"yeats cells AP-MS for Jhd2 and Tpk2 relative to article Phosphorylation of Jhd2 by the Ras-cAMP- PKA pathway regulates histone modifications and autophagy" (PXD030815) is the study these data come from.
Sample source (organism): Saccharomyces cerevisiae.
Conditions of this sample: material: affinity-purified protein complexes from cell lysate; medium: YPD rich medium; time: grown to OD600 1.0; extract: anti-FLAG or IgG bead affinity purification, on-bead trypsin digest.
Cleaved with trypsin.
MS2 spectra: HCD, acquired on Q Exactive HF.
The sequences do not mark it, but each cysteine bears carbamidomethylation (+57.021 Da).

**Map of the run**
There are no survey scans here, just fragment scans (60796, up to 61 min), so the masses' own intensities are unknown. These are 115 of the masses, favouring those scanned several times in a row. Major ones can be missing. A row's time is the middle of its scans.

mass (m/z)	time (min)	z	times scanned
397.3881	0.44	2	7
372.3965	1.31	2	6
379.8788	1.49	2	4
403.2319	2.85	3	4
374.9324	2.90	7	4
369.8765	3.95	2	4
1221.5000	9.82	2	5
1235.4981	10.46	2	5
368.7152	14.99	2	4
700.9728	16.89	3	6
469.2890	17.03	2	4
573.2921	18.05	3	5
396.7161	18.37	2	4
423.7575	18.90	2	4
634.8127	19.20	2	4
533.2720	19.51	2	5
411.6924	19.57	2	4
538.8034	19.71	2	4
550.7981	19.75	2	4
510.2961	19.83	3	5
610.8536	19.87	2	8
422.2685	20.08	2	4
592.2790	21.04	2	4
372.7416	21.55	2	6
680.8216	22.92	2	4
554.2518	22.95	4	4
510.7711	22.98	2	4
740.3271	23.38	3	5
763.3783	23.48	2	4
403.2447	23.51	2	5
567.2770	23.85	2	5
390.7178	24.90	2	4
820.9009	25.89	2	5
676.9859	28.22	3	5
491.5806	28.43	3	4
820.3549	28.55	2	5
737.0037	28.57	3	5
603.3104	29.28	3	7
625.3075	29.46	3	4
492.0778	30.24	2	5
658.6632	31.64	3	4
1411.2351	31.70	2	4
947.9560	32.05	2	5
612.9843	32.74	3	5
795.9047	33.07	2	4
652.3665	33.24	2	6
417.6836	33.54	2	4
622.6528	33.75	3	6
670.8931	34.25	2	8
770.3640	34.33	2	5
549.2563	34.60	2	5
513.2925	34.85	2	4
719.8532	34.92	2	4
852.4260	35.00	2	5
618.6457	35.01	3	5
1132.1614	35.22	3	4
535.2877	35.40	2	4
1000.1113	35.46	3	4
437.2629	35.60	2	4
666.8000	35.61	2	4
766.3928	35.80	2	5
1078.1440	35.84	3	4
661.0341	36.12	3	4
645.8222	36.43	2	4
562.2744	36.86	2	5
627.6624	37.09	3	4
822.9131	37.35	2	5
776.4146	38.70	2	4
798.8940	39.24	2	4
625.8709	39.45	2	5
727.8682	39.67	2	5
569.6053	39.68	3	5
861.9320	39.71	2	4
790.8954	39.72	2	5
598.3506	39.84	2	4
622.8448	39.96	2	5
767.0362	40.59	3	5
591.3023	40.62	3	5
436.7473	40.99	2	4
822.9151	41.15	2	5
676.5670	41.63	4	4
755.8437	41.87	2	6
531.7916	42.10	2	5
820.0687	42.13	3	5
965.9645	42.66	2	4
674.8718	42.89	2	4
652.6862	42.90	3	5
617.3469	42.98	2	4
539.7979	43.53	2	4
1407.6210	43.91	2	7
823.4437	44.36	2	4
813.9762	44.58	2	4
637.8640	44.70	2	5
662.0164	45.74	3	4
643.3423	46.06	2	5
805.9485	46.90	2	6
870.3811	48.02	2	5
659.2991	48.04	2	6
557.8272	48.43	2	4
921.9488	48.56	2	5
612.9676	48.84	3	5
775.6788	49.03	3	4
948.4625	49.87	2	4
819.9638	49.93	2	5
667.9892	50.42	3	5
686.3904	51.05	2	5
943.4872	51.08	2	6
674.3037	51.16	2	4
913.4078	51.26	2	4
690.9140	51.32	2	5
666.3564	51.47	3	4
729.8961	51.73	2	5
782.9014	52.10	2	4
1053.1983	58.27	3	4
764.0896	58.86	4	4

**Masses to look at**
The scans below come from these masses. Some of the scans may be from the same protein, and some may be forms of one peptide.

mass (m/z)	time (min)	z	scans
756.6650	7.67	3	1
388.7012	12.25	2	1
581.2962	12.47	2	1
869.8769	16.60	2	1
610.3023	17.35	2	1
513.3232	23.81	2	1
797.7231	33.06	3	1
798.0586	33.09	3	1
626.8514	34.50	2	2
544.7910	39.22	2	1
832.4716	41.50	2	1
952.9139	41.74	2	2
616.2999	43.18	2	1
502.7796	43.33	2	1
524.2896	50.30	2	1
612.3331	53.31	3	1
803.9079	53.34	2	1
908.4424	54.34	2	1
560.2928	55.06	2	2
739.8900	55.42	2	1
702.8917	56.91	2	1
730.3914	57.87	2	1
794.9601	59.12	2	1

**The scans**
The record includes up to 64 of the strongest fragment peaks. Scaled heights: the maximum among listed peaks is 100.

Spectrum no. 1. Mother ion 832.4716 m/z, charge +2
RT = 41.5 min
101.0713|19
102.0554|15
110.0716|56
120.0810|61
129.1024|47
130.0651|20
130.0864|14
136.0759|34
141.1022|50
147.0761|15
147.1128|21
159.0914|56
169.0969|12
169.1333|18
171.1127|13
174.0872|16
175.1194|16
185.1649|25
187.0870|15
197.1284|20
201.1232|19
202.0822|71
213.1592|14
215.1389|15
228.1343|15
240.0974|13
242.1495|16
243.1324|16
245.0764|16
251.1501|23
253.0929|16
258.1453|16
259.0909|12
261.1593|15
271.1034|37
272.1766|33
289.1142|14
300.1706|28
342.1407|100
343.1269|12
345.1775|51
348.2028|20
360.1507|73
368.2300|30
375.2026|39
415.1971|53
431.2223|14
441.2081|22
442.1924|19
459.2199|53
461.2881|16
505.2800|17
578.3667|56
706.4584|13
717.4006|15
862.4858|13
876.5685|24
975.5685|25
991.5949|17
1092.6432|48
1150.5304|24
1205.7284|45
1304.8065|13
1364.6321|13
Annotation:
  110.0716 imm H
  171.1127 AV internal
  174.0872 a2
  197.1284 IT-18 internal
  202.0822 b2
  213.1592 y2-18
  215.1389 IT internal
  251.1501 IH internal
  258.1453 SAV internal
  271.1034 b3-18
  289.1142 b3
  342.1407 b4-18
  343.1269 b4-17
  345.1775 SSAV internal
  348.2028 PIH internal
  360.1507 b4
  368.2300 y3
  431.2223 a5
  441.2081 b5-18
  442.1924 b5-17
  459.2199 b5
  461.2881 PIHI internal
  578.3667 y5
  706.4584 y6
  876.5685 y8
  991.5949 y9
  1092.6432 y10
  1205.7284 y11
  1304.8065 y12
Ranked matches: {"NSSAVITDGLKPIHIV": "99%"}

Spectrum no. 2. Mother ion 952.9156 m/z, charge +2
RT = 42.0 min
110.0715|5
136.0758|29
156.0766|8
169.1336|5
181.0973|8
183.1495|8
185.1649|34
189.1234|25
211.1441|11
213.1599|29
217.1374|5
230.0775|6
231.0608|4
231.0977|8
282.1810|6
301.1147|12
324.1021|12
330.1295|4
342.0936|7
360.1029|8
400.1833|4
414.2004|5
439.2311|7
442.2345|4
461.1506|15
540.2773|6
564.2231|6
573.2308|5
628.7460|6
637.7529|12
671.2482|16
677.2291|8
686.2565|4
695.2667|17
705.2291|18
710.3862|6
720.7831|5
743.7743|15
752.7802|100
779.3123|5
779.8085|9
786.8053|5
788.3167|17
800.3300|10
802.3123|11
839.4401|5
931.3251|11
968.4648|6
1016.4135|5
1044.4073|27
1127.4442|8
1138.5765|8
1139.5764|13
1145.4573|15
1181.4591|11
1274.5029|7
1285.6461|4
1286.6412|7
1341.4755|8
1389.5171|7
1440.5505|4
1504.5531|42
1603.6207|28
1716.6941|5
Annotation:
  110.0715 imm H
  136.0758 imm Y
  185.1649 VI-28 internal
  189.1234 y2
  213.1599 VI internal
  231.0608 DD internal
  231.0977 TE internal
  324.1021 b2
  330.1295 DDV internal
  342.0936 EDD-18 internal
  360.1029 EDD internal
  461.1506 TEDD internal
  564.2231 b9-18(2+)
  573.2308 b9(2+)
  628.7460 b10-18(2+)
  637.7529 b10(2+)
  686.2565 b11-18(2+)
  695.2667 b11(2+)
  705.2291 b5
  743.7743 b12-18(2+)
  752.7802 b12(2+)
  802.3123 b13(2+)
  931.3251 b7
  1016.4135 a8
  1044.4073 b8
  1127.4442 b9-18
  1145.4573 b9
  1274.5029 b10
  1389.5171 b11
  1504.5531 b12
  1603.6207 b13
  1716.6941 b14
Ranked matches: {"YCEDHPELTEDDVIVA": "99%"}

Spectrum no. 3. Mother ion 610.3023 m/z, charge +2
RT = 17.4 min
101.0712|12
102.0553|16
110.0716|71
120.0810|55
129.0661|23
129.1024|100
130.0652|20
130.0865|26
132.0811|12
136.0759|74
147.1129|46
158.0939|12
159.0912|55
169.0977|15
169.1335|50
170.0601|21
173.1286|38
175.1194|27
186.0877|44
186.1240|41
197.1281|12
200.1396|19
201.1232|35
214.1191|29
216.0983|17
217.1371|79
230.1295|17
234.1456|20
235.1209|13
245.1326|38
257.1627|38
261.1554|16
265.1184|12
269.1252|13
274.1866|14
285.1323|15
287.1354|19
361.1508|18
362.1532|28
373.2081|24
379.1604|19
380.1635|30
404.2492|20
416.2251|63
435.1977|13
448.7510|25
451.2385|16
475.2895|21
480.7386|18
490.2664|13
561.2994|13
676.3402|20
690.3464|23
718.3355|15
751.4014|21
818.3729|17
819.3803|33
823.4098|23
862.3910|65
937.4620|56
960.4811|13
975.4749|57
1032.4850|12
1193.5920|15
Annotation:
  102.0553 imm E
  158.0939 y1-17
  175.1194 y1
  217.1371 a2
  245.1326 b2
  257.1627 y2-17
  274.1866 y2
  490.2664 y4
  561.2994 y5
  690.3464 y6
  862.3910 y8
  975.4749 y9
Ranked matches: {"IMIGDEASEVR": "99%"}

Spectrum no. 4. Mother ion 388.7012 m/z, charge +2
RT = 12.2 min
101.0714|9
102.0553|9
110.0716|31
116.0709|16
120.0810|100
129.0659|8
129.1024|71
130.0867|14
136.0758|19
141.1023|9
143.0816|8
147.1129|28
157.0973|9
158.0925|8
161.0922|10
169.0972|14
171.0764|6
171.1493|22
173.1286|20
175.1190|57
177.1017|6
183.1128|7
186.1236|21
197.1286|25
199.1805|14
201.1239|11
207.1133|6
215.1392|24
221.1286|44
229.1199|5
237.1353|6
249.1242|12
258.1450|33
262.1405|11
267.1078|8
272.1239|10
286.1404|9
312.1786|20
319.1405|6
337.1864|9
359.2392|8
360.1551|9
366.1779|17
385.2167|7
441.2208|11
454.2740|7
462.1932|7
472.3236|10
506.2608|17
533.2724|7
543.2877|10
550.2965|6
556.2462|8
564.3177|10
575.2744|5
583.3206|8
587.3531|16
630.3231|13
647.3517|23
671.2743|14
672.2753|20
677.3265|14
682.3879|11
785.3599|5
Annotation:
  120.0810 imm F
  129.1024 a2
  130.0867 y1-17
  147.1129 y1
  157.0973 b2
  262.1405 y2
  360.1551 PFD internal
  506.2608 y4
  677.3265 y6
Ranked matches: {"VGNPFDK": "80%", "none of these": "20%"}

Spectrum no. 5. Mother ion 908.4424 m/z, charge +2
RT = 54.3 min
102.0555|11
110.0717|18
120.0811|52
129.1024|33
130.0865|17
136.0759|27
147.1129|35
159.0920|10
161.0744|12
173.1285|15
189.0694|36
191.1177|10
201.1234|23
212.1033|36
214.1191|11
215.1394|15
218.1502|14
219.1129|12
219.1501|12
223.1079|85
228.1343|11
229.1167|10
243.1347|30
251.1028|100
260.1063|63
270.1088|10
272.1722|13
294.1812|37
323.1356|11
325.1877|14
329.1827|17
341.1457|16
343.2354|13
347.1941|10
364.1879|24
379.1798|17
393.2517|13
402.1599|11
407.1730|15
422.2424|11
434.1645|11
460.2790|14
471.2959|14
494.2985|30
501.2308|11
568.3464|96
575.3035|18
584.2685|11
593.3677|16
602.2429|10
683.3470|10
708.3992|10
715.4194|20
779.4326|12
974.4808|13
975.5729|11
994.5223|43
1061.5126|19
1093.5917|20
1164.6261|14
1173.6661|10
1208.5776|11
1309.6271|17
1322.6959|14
Annotation: -
Ranked matches: none found

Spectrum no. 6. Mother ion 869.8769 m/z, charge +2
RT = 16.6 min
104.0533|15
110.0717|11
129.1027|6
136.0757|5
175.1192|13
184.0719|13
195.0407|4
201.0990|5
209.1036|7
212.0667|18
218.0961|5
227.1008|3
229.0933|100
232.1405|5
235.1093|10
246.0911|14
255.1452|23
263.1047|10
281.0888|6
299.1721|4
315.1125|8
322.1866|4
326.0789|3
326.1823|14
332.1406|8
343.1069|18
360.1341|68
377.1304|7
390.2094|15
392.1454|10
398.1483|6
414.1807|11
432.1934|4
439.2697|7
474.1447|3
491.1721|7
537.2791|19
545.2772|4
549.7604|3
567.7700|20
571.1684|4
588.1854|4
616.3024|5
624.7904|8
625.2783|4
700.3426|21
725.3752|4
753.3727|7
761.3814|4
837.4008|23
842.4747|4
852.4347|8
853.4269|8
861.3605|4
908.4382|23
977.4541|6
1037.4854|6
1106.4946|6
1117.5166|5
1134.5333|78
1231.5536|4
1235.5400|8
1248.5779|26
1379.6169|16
Annotation:
  104.0533 imm M
  110.0717 imm H
  136.0757 imm Y
  175.1192 y1
  201.0990 a2
  209.1036 AH internal
  212.0667 b2-17
  218.0961 NM-28 internal
  227.1008 PE internal
  229.0933 b2
  232.1405 y2
  246.0911 NM internal
  332.1406 a3
  343.1069 b3-17
  360.1341 b3
  377.1304 NMM internal
  390.2094 y4
  474.1447 b4-17
  491.1721 b4
  537.2791 y5
  567.7700 y10(2+)
  588.1854 b5-17
  624.7904 y11(2+)
  700.3426 y6
  837.4008 y7
  861.3605 precursor-17(2+)
  908.4382 y8
  1037.4854 y9
  1117.5166 y10-17
  1134.5333 y10
  1231.5536 y11-17
  1248.5779 y11
  1379.6169 y12
Ranked matches: {"NNMMNPEAHYFGTGR": "99%"}

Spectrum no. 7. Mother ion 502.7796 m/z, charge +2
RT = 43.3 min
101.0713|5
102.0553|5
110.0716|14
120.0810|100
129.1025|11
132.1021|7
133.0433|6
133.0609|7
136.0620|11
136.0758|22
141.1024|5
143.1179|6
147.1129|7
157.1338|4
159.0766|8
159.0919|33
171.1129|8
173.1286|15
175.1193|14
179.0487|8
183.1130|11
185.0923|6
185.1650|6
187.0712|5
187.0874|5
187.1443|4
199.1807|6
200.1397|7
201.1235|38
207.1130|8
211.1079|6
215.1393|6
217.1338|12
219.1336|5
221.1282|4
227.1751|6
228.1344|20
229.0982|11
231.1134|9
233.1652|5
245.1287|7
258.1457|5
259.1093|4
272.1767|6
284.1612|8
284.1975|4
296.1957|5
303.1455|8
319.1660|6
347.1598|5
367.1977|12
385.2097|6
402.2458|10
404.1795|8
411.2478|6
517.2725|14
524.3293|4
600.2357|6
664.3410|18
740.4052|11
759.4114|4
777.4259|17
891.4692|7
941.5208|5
Annotation:
  120.0810 imm F
  175.1193 y1
  200.1397 a2
  211.1079 b2-17
  228.1344 b2
  402.2458 y3
  517.2725 y4
  664.3410 y5
  759.4114 y6-18
  777.4259 y6
  891.4692 y7
Ranked matches: {"LNLFDNLR": "99%"}

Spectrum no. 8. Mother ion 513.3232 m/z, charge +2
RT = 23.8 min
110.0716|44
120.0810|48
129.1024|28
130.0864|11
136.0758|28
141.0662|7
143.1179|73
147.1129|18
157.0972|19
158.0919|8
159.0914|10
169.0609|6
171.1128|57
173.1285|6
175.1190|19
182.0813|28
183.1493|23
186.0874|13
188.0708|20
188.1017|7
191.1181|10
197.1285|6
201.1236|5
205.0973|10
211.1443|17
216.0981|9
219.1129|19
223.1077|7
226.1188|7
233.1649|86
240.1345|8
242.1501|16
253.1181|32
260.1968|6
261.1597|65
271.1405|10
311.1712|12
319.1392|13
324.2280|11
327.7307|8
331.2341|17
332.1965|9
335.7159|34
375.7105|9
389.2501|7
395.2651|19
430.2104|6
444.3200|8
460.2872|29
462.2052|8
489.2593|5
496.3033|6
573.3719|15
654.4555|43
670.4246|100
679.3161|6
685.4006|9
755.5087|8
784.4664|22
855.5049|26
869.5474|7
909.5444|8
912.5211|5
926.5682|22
Annotation:
  129.1024 a2
  130.0864 y1-17
  147.1129 y1
  157.0972 b2
  260.1968 y2
  271.1405 b3
  327.7307 y6(2+)
  331.2341 y3
  444.3200 y4
  654.4555 y6
  755.5087 y7
  869.5474 y8
  909.5444 y9-17
  926.5682 y9
Ranked matches: {"VGNTPLIALK": "99%"}

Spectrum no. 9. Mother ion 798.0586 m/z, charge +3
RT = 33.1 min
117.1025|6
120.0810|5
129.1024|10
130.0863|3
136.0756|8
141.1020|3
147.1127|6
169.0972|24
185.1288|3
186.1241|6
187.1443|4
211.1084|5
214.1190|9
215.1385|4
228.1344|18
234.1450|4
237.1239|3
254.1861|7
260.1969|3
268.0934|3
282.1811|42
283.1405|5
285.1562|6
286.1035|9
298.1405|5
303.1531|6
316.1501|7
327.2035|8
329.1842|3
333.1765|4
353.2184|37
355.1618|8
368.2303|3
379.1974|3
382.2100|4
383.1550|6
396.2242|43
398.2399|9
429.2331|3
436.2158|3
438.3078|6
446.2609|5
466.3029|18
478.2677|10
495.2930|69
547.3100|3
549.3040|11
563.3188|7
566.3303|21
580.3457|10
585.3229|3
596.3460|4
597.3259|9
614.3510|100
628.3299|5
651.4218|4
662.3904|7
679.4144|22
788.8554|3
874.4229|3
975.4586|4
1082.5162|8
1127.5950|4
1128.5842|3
Annotation:
  129.1024 y1-18
  130.0863 y1-17
  147.1127 y1
  211.1084 b2-17
  228.1344 b2
  260.1969 y2
  329.1842 b3
  547.3100 y5
  1128.5842 y10-18
Ranked matches: {"VQTLSDVENEEKENIDSEALK via the M+2 peak": "40%", "VQTLSDVEN[+0.9840]EEKENIDSEALK via the M+1 peak": "20%", "VQTLSDVENEEKEN[+0.9840]IDSEALK via the M+1 peak": "10%", "none of these": "30%"}
The 1 Da shift has two readings: isotope or deamidation.

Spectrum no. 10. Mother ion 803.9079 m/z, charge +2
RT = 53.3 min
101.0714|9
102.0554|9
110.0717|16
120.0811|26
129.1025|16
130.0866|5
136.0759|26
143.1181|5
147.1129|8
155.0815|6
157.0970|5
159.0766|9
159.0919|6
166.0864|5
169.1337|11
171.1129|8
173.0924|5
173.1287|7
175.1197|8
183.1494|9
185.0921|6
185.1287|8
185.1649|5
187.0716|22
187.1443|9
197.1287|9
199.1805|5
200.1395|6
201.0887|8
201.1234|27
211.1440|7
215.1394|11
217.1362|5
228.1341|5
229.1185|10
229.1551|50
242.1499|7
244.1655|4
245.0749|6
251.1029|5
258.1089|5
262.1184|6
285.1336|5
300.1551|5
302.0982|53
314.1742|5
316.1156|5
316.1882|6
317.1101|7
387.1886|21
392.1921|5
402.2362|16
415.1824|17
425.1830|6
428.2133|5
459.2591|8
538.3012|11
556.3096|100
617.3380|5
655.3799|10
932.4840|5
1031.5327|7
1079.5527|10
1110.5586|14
Annotation:
  102.0554 imm E
  120.0811 imm F
  129.1025 y1-18
  130.0866 y1-17
  136.0759 imm Y
  147.1129 y1
  155.0815 PG internal
  159.0766 a2
  169.1337 VP-28 internal
  187.0716 b2
  197.1287 VP internal
  201.1234 DI-28 internal
  229.1185 DI internal
  245.0749 ED internal
  262.1184 FN internal
  302.0982 b3
  387.1886 a4
  402.2362 y4
  415.1824 b4
  425.1830 FNY internal
  459.2591 y5
  538.3012 y6-18
  556.3096 y6
  655.3799 y7
  932.4840 y9
  1079.5527 y10
Ranked matches: {"GEDIIFNYVPGPGTK": "99%"}

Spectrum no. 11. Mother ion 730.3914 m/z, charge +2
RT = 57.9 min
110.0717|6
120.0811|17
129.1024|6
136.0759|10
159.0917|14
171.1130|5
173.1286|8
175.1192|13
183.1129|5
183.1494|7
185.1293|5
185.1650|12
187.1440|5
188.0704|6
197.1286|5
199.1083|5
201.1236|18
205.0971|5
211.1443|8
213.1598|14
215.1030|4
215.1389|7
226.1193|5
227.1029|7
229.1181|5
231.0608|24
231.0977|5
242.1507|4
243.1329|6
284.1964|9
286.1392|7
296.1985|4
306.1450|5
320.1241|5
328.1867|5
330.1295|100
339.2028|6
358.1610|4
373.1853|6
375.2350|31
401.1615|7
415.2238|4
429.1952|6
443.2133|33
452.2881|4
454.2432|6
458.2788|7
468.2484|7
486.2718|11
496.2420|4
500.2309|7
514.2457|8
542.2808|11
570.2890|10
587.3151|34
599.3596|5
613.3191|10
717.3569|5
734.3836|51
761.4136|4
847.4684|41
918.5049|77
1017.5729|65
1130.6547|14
Annotation:
  120.0811 imm F
  171.1130 VA internal
  173.1286 SI-28 internal
  175.1192 y1
  183.1129 SI-18 internal
  185.1293 AI internal
  185.1650 VI-28 internal
  201.1236 SI internal
  213.1598 VI internal
  215.1030 DV internal
  231.0608 b2
  284.1964 IVA internal
  328.1867 DVI internal
  330.1295 b3
  375.2350 y3
  443.2133 b4
  542.2808 b5
  570.2890 y5-17
  587.3151 y5
  613.3191 b6
  717.3569 y6-17
  734.3836 y6
  847.4684 y7
  918.5049 y8
  1017.5729 y9
  1130.6547 y10
Ranked matches: {"DDVIVAIFPDSIR": "99%"}

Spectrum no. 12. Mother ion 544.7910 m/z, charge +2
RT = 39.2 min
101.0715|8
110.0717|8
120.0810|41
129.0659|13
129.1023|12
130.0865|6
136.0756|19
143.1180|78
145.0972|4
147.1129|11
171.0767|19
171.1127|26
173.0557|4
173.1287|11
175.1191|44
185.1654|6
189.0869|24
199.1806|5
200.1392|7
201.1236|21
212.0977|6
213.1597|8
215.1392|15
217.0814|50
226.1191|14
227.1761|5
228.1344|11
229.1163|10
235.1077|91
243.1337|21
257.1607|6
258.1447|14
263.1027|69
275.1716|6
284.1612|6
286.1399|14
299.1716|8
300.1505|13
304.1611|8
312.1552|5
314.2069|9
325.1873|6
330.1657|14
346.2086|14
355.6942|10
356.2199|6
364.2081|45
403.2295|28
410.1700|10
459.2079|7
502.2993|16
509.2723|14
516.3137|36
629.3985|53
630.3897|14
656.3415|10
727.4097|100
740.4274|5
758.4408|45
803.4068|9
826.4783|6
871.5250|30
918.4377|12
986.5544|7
Annotation:
  101.0715 imm Q
  120.0810 imm F
  175.1191 y1
  235.1077 a2
  263.1027 b2
  325.1873 VPQ internal
  355.6942 y6-17(2+)
  364.2081 y6(2+)
  403.2295 y3
  502.2993 y4
  727.4097 y6
  826.4783 y7
Ranked matches: {"DFVPQVLDR": "98%"}

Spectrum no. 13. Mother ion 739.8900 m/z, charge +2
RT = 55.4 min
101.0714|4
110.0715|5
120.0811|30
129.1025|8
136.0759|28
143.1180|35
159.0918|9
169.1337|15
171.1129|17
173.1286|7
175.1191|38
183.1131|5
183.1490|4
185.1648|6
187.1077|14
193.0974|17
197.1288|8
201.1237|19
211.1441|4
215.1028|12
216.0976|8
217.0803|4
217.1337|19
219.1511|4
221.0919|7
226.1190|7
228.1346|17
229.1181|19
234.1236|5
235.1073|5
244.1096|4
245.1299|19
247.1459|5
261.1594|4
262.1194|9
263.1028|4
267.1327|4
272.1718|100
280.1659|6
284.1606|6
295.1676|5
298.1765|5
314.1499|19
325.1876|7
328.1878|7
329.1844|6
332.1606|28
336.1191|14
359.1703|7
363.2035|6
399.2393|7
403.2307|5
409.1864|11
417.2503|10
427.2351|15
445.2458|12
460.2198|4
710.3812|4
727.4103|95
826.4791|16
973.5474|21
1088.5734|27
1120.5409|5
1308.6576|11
Against scan 12, this peptide measures about 390.20 Da heavier. The peaks in common include scan 12's y1, y3, y6 and y7.
Annotation:
  101.0714 imm Q
  120.0811 imm F
  136.0759 imm Y
  143.1180 a2
  171.1129 b2
  175.1191 y1
  228.1346 b3
  325.1876 VPQ internal
  328.1878 VLD internal
  336.1191 GYD internal
  403.2307 y3
  710.3812 y6-17
  727.4103 y6
  826.4791 y7
  973.5474 y8
  1088.5734 y9
  1308.6576 y11
Ranked matches: {"GIGYDFVPQVLDR": "90%"}

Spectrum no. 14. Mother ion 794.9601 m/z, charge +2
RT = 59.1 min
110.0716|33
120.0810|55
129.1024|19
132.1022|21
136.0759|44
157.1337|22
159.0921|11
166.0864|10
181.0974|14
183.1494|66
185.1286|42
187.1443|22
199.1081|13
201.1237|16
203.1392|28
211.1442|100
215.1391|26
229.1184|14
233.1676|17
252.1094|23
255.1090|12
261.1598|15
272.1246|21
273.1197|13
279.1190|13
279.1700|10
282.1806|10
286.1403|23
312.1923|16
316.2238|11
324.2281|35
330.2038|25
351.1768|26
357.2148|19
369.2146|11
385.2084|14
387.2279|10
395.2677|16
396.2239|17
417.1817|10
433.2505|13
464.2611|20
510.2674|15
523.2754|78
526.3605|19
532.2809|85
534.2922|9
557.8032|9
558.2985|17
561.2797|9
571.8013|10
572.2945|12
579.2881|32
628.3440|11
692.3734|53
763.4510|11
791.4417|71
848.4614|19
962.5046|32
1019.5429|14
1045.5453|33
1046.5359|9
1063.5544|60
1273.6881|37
Annotation:
  110.0716 imm H
  132.1022 y1
  181.0974 TP-18 internal
  183.1494 PL-28 internal
  185.1286 y2-18
  199.1081 TP internal
  201.1237 ID-28 internal
  203.1392 y2
  211.1442 PL internal
  229.1184 ID internal
  252.1094 b2
  255.1090 GNT-18 internal
  273.1197 GNT internal
  312.1923 TPL internal
  316.2238 y3
  324.2281 PLI internal
  351.1768 b3
  385.2084 DLVG internal
  395.2677 PLIA internal
  396.2239 b7(2+)
  464.2611 b4
  523.2754 b10-18(2+)
  526.3605 y5
  532.2809 b10(2+)
  561.2797 b5-18
  571.8013 b11-18(2+)
  572.2945 b11-17(2+)
  579.2881 b5
  628.3440 b12-18(2+)
  692.3734 b6
  763.4510 a7
  791.4417 b7
  848.4614 b8
  962.5046 b9
  1045.5453 b10-18
  1046.5359 b10-17
  1063.5544 b10
  1273.6881 b12
Ranked matches: {"HNVIDLVGNTPLIAL": "99%"}

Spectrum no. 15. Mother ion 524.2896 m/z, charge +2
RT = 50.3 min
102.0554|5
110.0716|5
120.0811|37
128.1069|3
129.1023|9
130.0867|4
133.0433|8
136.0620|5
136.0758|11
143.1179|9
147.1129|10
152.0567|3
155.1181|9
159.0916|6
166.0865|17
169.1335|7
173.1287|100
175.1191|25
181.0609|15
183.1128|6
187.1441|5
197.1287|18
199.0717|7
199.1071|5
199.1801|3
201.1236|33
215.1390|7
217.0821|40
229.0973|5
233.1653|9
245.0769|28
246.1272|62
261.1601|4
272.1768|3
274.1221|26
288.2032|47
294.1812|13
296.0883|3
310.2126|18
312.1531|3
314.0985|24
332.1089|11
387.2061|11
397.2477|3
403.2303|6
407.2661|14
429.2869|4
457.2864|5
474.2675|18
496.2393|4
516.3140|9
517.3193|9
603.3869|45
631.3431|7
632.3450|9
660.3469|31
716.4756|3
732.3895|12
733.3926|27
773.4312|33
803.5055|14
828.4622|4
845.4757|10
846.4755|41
Annotation:
  102.0554 imm E
  120.0811 imm F
  129.1023 y1-18
  130.0867 y1-17
  147.1129 y1
  217.0821 a2
  245.0769 b2
  294.1812 y2
  310.2126 IPV internal
  314.0985 b3-18
  332.1089 b3
  397.2477 SIPV internal
  407.2661 y3
  603.3869 y5
  716.4756 y6
  803.5055 y7
Ranked matches: {"DESIPVLFK": "99%"}

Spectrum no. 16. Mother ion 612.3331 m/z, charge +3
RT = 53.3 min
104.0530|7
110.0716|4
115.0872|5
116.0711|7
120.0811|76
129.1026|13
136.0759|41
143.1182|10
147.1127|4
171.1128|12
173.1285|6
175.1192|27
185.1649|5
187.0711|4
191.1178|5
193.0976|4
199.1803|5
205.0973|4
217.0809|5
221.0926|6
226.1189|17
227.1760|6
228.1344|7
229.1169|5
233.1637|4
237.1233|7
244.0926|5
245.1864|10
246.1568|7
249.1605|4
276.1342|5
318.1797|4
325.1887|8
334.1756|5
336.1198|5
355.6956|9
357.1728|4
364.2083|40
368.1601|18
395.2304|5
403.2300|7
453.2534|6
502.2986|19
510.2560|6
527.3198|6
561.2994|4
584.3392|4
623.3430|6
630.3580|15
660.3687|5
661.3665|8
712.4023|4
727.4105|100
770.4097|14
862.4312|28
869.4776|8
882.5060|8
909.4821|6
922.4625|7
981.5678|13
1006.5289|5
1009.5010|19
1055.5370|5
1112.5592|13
Relative to scan 13, the neutral mass is about 356.21 Da heavier. Recurring here: that scan's y1, y3 and y6. Moved by the same mass: scan 13's b2 to 527.3198 (b5 here), b3 to 584.3392 (b6 here).
Annotation:
  120.0811 imm F
  136.0759 imm Y
  143.1182 GI-28 internal
  171.1128 GI internal
  175.1192 y1
  187.0711 EG internal
  193.0976 GY-28 internal
  221.0926 GY internal
  226.1189 PQ internal
  228.1344 QV internal
  229.1169 VE internal
  325.1887 VPQ internal
  334.1756 IGY internal
  336.1198 GYD internal
  355.6956 y6-17(2+)
  364.2083 y6(2+)
  403.2300 y3
  502.2986 y4
  527.3198 b5
  584.3392 b6
  630.3580 y5
  727.4105 y6
  862.4312 b8
  1009.5010 b9
Ranked matches: {"KVEGIGYDFVPQVLDR": "90%"}

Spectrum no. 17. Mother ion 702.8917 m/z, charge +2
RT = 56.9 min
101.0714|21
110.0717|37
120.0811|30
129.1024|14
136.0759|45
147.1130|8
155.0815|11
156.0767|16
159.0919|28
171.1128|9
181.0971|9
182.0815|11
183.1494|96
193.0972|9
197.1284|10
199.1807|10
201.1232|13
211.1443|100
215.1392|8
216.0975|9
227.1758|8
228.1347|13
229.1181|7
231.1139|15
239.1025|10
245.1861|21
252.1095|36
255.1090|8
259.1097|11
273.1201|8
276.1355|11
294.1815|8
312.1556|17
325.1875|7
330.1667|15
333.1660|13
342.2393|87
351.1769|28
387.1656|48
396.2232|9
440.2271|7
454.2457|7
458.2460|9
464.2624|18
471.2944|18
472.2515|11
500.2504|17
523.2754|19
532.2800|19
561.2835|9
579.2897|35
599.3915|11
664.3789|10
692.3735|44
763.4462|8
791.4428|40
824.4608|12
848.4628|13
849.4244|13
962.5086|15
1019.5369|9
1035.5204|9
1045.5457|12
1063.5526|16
Against scan 14, the neutral mass is about 184.14 Da lighter. The peaks in common include that scan's b5, b6, b7, b7(2+), b8, b9, b10 and b10(2+).
Annotation:
  110.0717 imm H
  227.1758 y2-18
  245.1861 y2
  252.1095 b2
  255.1090 GNT-18 internal
  273.1201 GNT internal
  333.1660 b3-18
  342.2393 y3
  351.1769 b3
  396.2232 b7(2+)
  464.2624 b4
  523.2754 b10-18(2+)
  532.2800 b10(2+)
  561.2835 b5-18
  579.2897 b5
  664.3789 a6
  692.3735 b6
  763.4462 a7
  791.4428 b7
  848.4628 b8
  962.5086 b9
  1045.5457 b10-18
  1063.5526 b10
Ranked matches: {"HNVIDLVGNTPLI": "90%"}

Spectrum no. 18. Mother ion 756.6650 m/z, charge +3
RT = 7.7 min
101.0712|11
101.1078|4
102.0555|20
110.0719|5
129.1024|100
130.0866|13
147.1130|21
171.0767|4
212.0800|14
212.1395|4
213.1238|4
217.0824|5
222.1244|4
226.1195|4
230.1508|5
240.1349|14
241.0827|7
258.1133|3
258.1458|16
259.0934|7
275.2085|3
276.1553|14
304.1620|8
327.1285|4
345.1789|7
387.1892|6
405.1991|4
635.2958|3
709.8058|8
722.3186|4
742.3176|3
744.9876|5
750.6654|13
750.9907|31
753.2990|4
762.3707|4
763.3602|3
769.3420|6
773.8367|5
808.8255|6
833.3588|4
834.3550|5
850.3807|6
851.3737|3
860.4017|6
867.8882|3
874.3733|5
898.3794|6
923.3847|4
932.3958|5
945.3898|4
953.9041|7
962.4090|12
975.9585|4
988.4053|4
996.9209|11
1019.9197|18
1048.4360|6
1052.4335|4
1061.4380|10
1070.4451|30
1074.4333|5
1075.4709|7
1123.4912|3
Annotation:
  101.0712 imm Q
  101.1078 a1
  102.0555 imm E
  129.1024 y1-18
  130.0866 y1-17
  147.1130 y1
  212.1395 b2-18
  213.1238 b2-17
  217.0824 TD internal
  230.1508 b2
  241.0827 EE-18 internal
  258.1458 y2-18
  259.0934 EE internal
  276.1553 y2
  345.1789 b3
  387.1892 y3-18
  405.1991 y3
  635.2958 y5
  709.8058 b12(2+)
  722.3186 y6
  750.6654 precursor-18(3+)
  750.9907 precursor-17(3+)
  769.3420 y13(2+)
  773.8367 b13(2+)
  833.3588 y7-17
  834.3550 y7-17 13C
  850.3807 y7
  867.8882 b15(2+)
  898.3794 y15(2+)
  923.3847 b16-18(2+)
  932.3958 b16(2+)
  953.9041 y16-17(2+)
  962.4090 y16(2+)
  988.4053 b17-17(2+)
  996.9209 b17(2+)
  1019.9197 y17(2+)
  1048.4360 y9-18
  1052.4335 b18-18(2+)
  1061.4380 b18(2+)
  1070.4451 y18(2+)
  1123.4912 y10
Ranked matches: {"KTDQEEEREGTDQSTEEEK": "99%"}

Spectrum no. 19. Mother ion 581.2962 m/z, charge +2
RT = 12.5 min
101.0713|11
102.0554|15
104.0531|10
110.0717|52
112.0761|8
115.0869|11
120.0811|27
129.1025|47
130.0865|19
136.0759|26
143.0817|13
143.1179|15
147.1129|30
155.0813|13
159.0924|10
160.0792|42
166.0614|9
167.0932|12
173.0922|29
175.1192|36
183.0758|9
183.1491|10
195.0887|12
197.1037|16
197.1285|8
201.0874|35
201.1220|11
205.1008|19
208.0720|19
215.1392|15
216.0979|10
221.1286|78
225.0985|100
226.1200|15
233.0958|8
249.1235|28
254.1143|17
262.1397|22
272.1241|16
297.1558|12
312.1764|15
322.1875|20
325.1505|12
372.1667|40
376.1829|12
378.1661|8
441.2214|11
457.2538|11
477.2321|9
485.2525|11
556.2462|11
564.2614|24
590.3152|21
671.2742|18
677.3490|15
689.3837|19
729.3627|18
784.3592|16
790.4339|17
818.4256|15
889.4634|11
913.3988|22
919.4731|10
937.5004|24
Annotation:
  110.0717 imm H
  120.0811 imm F
  129.1025 y1-18
  130.0865 y1-17
  147.1129 y1
  197.1037 a2
  225.0985 b2
  262.1397 y2
  372.1667 b3
  376.1829 y3
  457.2538 a4
  477.2321 y4
  485.2525 b4
  564.2614 y5
  677.3490 y6
  790.4339 y7
  937.5004 y8
Ranked matches: {"SHFLLSTNDK": "99%"}
Probably co-isolated: EAAAEVTNLDK/2 at m/z 580.79, with b2 201.0874, b3 272.1241, y5 590.3152, y6 689.3837, y7 818.4256, y8 889.4634

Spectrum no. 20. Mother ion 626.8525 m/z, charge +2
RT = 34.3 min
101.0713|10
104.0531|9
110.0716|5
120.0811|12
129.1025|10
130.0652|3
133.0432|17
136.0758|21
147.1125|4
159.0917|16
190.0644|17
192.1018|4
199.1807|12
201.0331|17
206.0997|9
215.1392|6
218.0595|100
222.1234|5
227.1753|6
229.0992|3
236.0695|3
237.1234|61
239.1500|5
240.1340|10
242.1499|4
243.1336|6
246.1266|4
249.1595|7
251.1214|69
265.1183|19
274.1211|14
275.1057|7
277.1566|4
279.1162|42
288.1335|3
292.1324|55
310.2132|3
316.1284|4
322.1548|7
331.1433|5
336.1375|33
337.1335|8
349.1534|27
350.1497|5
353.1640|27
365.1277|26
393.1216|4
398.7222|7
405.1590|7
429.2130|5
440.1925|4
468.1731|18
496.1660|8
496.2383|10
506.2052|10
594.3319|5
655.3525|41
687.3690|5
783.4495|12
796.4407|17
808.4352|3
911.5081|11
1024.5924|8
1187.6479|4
Annotation: -
Ranked matches: not identified

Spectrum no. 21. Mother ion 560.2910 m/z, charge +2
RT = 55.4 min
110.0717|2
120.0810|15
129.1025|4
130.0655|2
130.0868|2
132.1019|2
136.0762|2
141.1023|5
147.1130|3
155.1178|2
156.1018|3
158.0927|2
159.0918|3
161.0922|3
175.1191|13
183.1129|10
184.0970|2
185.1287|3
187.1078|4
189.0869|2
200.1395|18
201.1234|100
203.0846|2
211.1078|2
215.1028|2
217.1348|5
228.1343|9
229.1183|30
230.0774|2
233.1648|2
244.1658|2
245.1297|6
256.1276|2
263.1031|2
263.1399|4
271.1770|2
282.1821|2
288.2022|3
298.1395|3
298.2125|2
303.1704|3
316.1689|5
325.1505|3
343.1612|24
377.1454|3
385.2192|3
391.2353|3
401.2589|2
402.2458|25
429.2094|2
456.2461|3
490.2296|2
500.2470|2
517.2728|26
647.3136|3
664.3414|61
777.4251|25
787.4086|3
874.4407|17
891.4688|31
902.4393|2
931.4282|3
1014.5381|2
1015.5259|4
Compared with scan 7, the neutral mass is about 115.02 Da heavier. Recurring here: scan 7's y1, y3, y4, y5, y6 and y7. Moved by the same mass: that scan's b2 to 343.1612 (b3 here).
Annotation:
  120.0810 imm F
  158.0927 y1-17
  175.1191 y1
  200.1395 LN-28 internal
  201.1234 a2
  211.1078 b2-18
  228.1343 LN internal
  229.1183 b2
  230.0774 DN internal
  263.1031 FD internal
  271.1770 y2-17
  288.2022 y2
  325.1505 b3-18
  343.1612 b3
  377.1454 FDN internal
  385.2192 y3-17
  402.2458 y3
  456.2461 b4
  490.2296 NLFD internal
  500.2470 y4-17
  517.2728 y4
  647.3136 y5-17
  664.3414 y5
  777.4251 y6
  874.4407 y7-17
  891.4688 y7
Ranked matches: {"DLNLFDNLR": "99%"}

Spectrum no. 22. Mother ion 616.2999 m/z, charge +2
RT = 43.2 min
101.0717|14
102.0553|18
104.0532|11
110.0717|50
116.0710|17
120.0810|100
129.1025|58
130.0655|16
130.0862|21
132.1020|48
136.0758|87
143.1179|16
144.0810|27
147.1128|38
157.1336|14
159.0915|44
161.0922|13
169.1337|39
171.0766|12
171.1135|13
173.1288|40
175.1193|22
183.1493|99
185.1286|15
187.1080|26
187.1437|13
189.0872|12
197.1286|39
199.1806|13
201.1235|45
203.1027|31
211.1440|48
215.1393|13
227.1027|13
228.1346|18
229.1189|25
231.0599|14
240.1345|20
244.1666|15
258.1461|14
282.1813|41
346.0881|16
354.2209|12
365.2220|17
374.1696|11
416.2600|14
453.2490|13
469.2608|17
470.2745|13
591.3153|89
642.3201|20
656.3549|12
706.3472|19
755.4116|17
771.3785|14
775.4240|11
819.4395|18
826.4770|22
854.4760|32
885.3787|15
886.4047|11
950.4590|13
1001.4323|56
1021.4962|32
Annotation:
  132.1020 y1
  159.0915 imm W
  453.2490 b4-17
  470.2745 b4
  656.3549 b5
  771.3785 b6
  886.4047 b7
  1001.4323 b8
Ranked matches: {"KNNLWDDDVL": "90%"}

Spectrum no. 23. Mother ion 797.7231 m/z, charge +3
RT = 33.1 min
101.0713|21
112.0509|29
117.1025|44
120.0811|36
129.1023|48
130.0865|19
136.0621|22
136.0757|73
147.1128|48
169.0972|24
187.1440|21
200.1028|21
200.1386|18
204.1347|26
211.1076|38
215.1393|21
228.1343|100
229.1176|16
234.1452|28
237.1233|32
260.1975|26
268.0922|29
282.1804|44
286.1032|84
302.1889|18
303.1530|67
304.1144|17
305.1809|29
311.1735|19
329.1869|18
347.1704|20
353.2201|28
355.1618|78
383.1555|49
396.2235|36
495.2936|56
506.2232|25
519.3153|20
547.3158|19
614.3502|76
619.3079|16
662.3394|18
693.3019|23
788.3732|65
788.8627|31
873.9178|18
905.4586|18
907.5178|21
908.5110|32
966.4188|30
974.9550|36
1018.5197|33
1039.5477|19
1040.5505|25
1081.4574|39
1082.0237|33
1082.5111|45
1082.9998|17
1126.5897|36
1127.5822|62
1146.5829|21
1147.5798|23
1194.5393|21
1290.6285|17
Annotation:
  101.0713 imm Q
  129.1023 y1-18
  130.0865 y1-17
  147.1128 y1
  200.1386 a2
  211.1076 b2-17
  228.1343 b2
  260.1975 y2
  311.1735 b3-18
  329.1869 b3
  547.3158 y5
  662.3394 y6
  873.9178 y15(2+)
  974.9550 y17(2+)
  1018.5197 y9
  1082.0237 y19(2+)
  1146.5829 y10
  1147.5798 y10 13C
Ranked matches: {"VQTLSDVENEEKENIDSEALK via the M+1 peak": "99%"}

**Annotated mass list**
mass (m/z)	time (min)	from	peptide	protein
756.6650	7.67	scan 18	KTDQEEEREGTDQSTEEEK	CSL4
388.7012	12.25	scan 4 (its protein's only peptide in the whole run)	VGNPFDK (uncertain)	ALD6, if the peptide is right (rests on one peptide)
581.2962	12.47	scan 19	SHFLLSTNDK	CDC55
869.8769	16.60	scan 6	NNMMNPEAHYFGTGR	CYS4
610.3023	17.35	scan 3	IMIGDEASEVR	ARP2
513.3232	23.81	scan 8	VGNTPLIALK	CYS4
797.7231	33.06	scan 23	VQTLSDVENEEKENIDSEALK via the M+1 peak	UTP14
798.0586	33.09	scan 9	VQTLSDVENEEKENIDSEALK via the M+2 peak (only a guess)	UTP14, if the peptide is right
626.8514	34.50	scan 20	no label	-
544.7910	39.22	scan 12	DFVPQVLDR	CYS4
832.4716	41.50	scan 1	NSSAVITDGLKPIHIV	CYS4
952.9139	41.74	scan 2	YCEDHPELTEDDVIVA	CYS4
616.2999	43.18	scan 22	KNNLWDDDVL	CYS4
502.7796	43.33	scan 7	LNLFDNLR	CYS4
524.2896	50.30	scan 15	DESIPVLFK	SNF1
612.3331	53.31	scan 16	KVEGIGYDFVPQVLDR	CYS4
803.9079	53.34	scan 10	GEDIIFNYVPGPGTK	CSL4
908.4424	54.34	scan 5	no label	-
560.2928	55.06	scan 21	DLNLFDNLR	CYS4
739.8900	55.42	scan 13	GIGYDFVPQVLDR	CYS4
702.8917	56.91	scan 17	HNVIDLVGNTPLI	CYS4
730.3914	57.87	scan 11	DDVIVAIFPDSIR	CYS4
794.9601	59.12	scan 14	HNVIDLVGNTPLIAL	CYS4

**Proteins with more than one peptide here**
- Scans 1, 2, 6, 7, 8, 11, 12, 13, 14, 16, 17, 21 and 22: 13 peptides of Cystathionine beta-synthase (CYS4, P32582). These scans cover residues 12-27, 159-173, 181-189, 242-257, 300-322, 336-345 and 482-497 of its 507 residues.
- Scans 10 and 18: 2 peptides of Exosome complex component CSL4 (CSL4, P53859). These scans cover residues 28-42 and 71-89 of its 292 residues.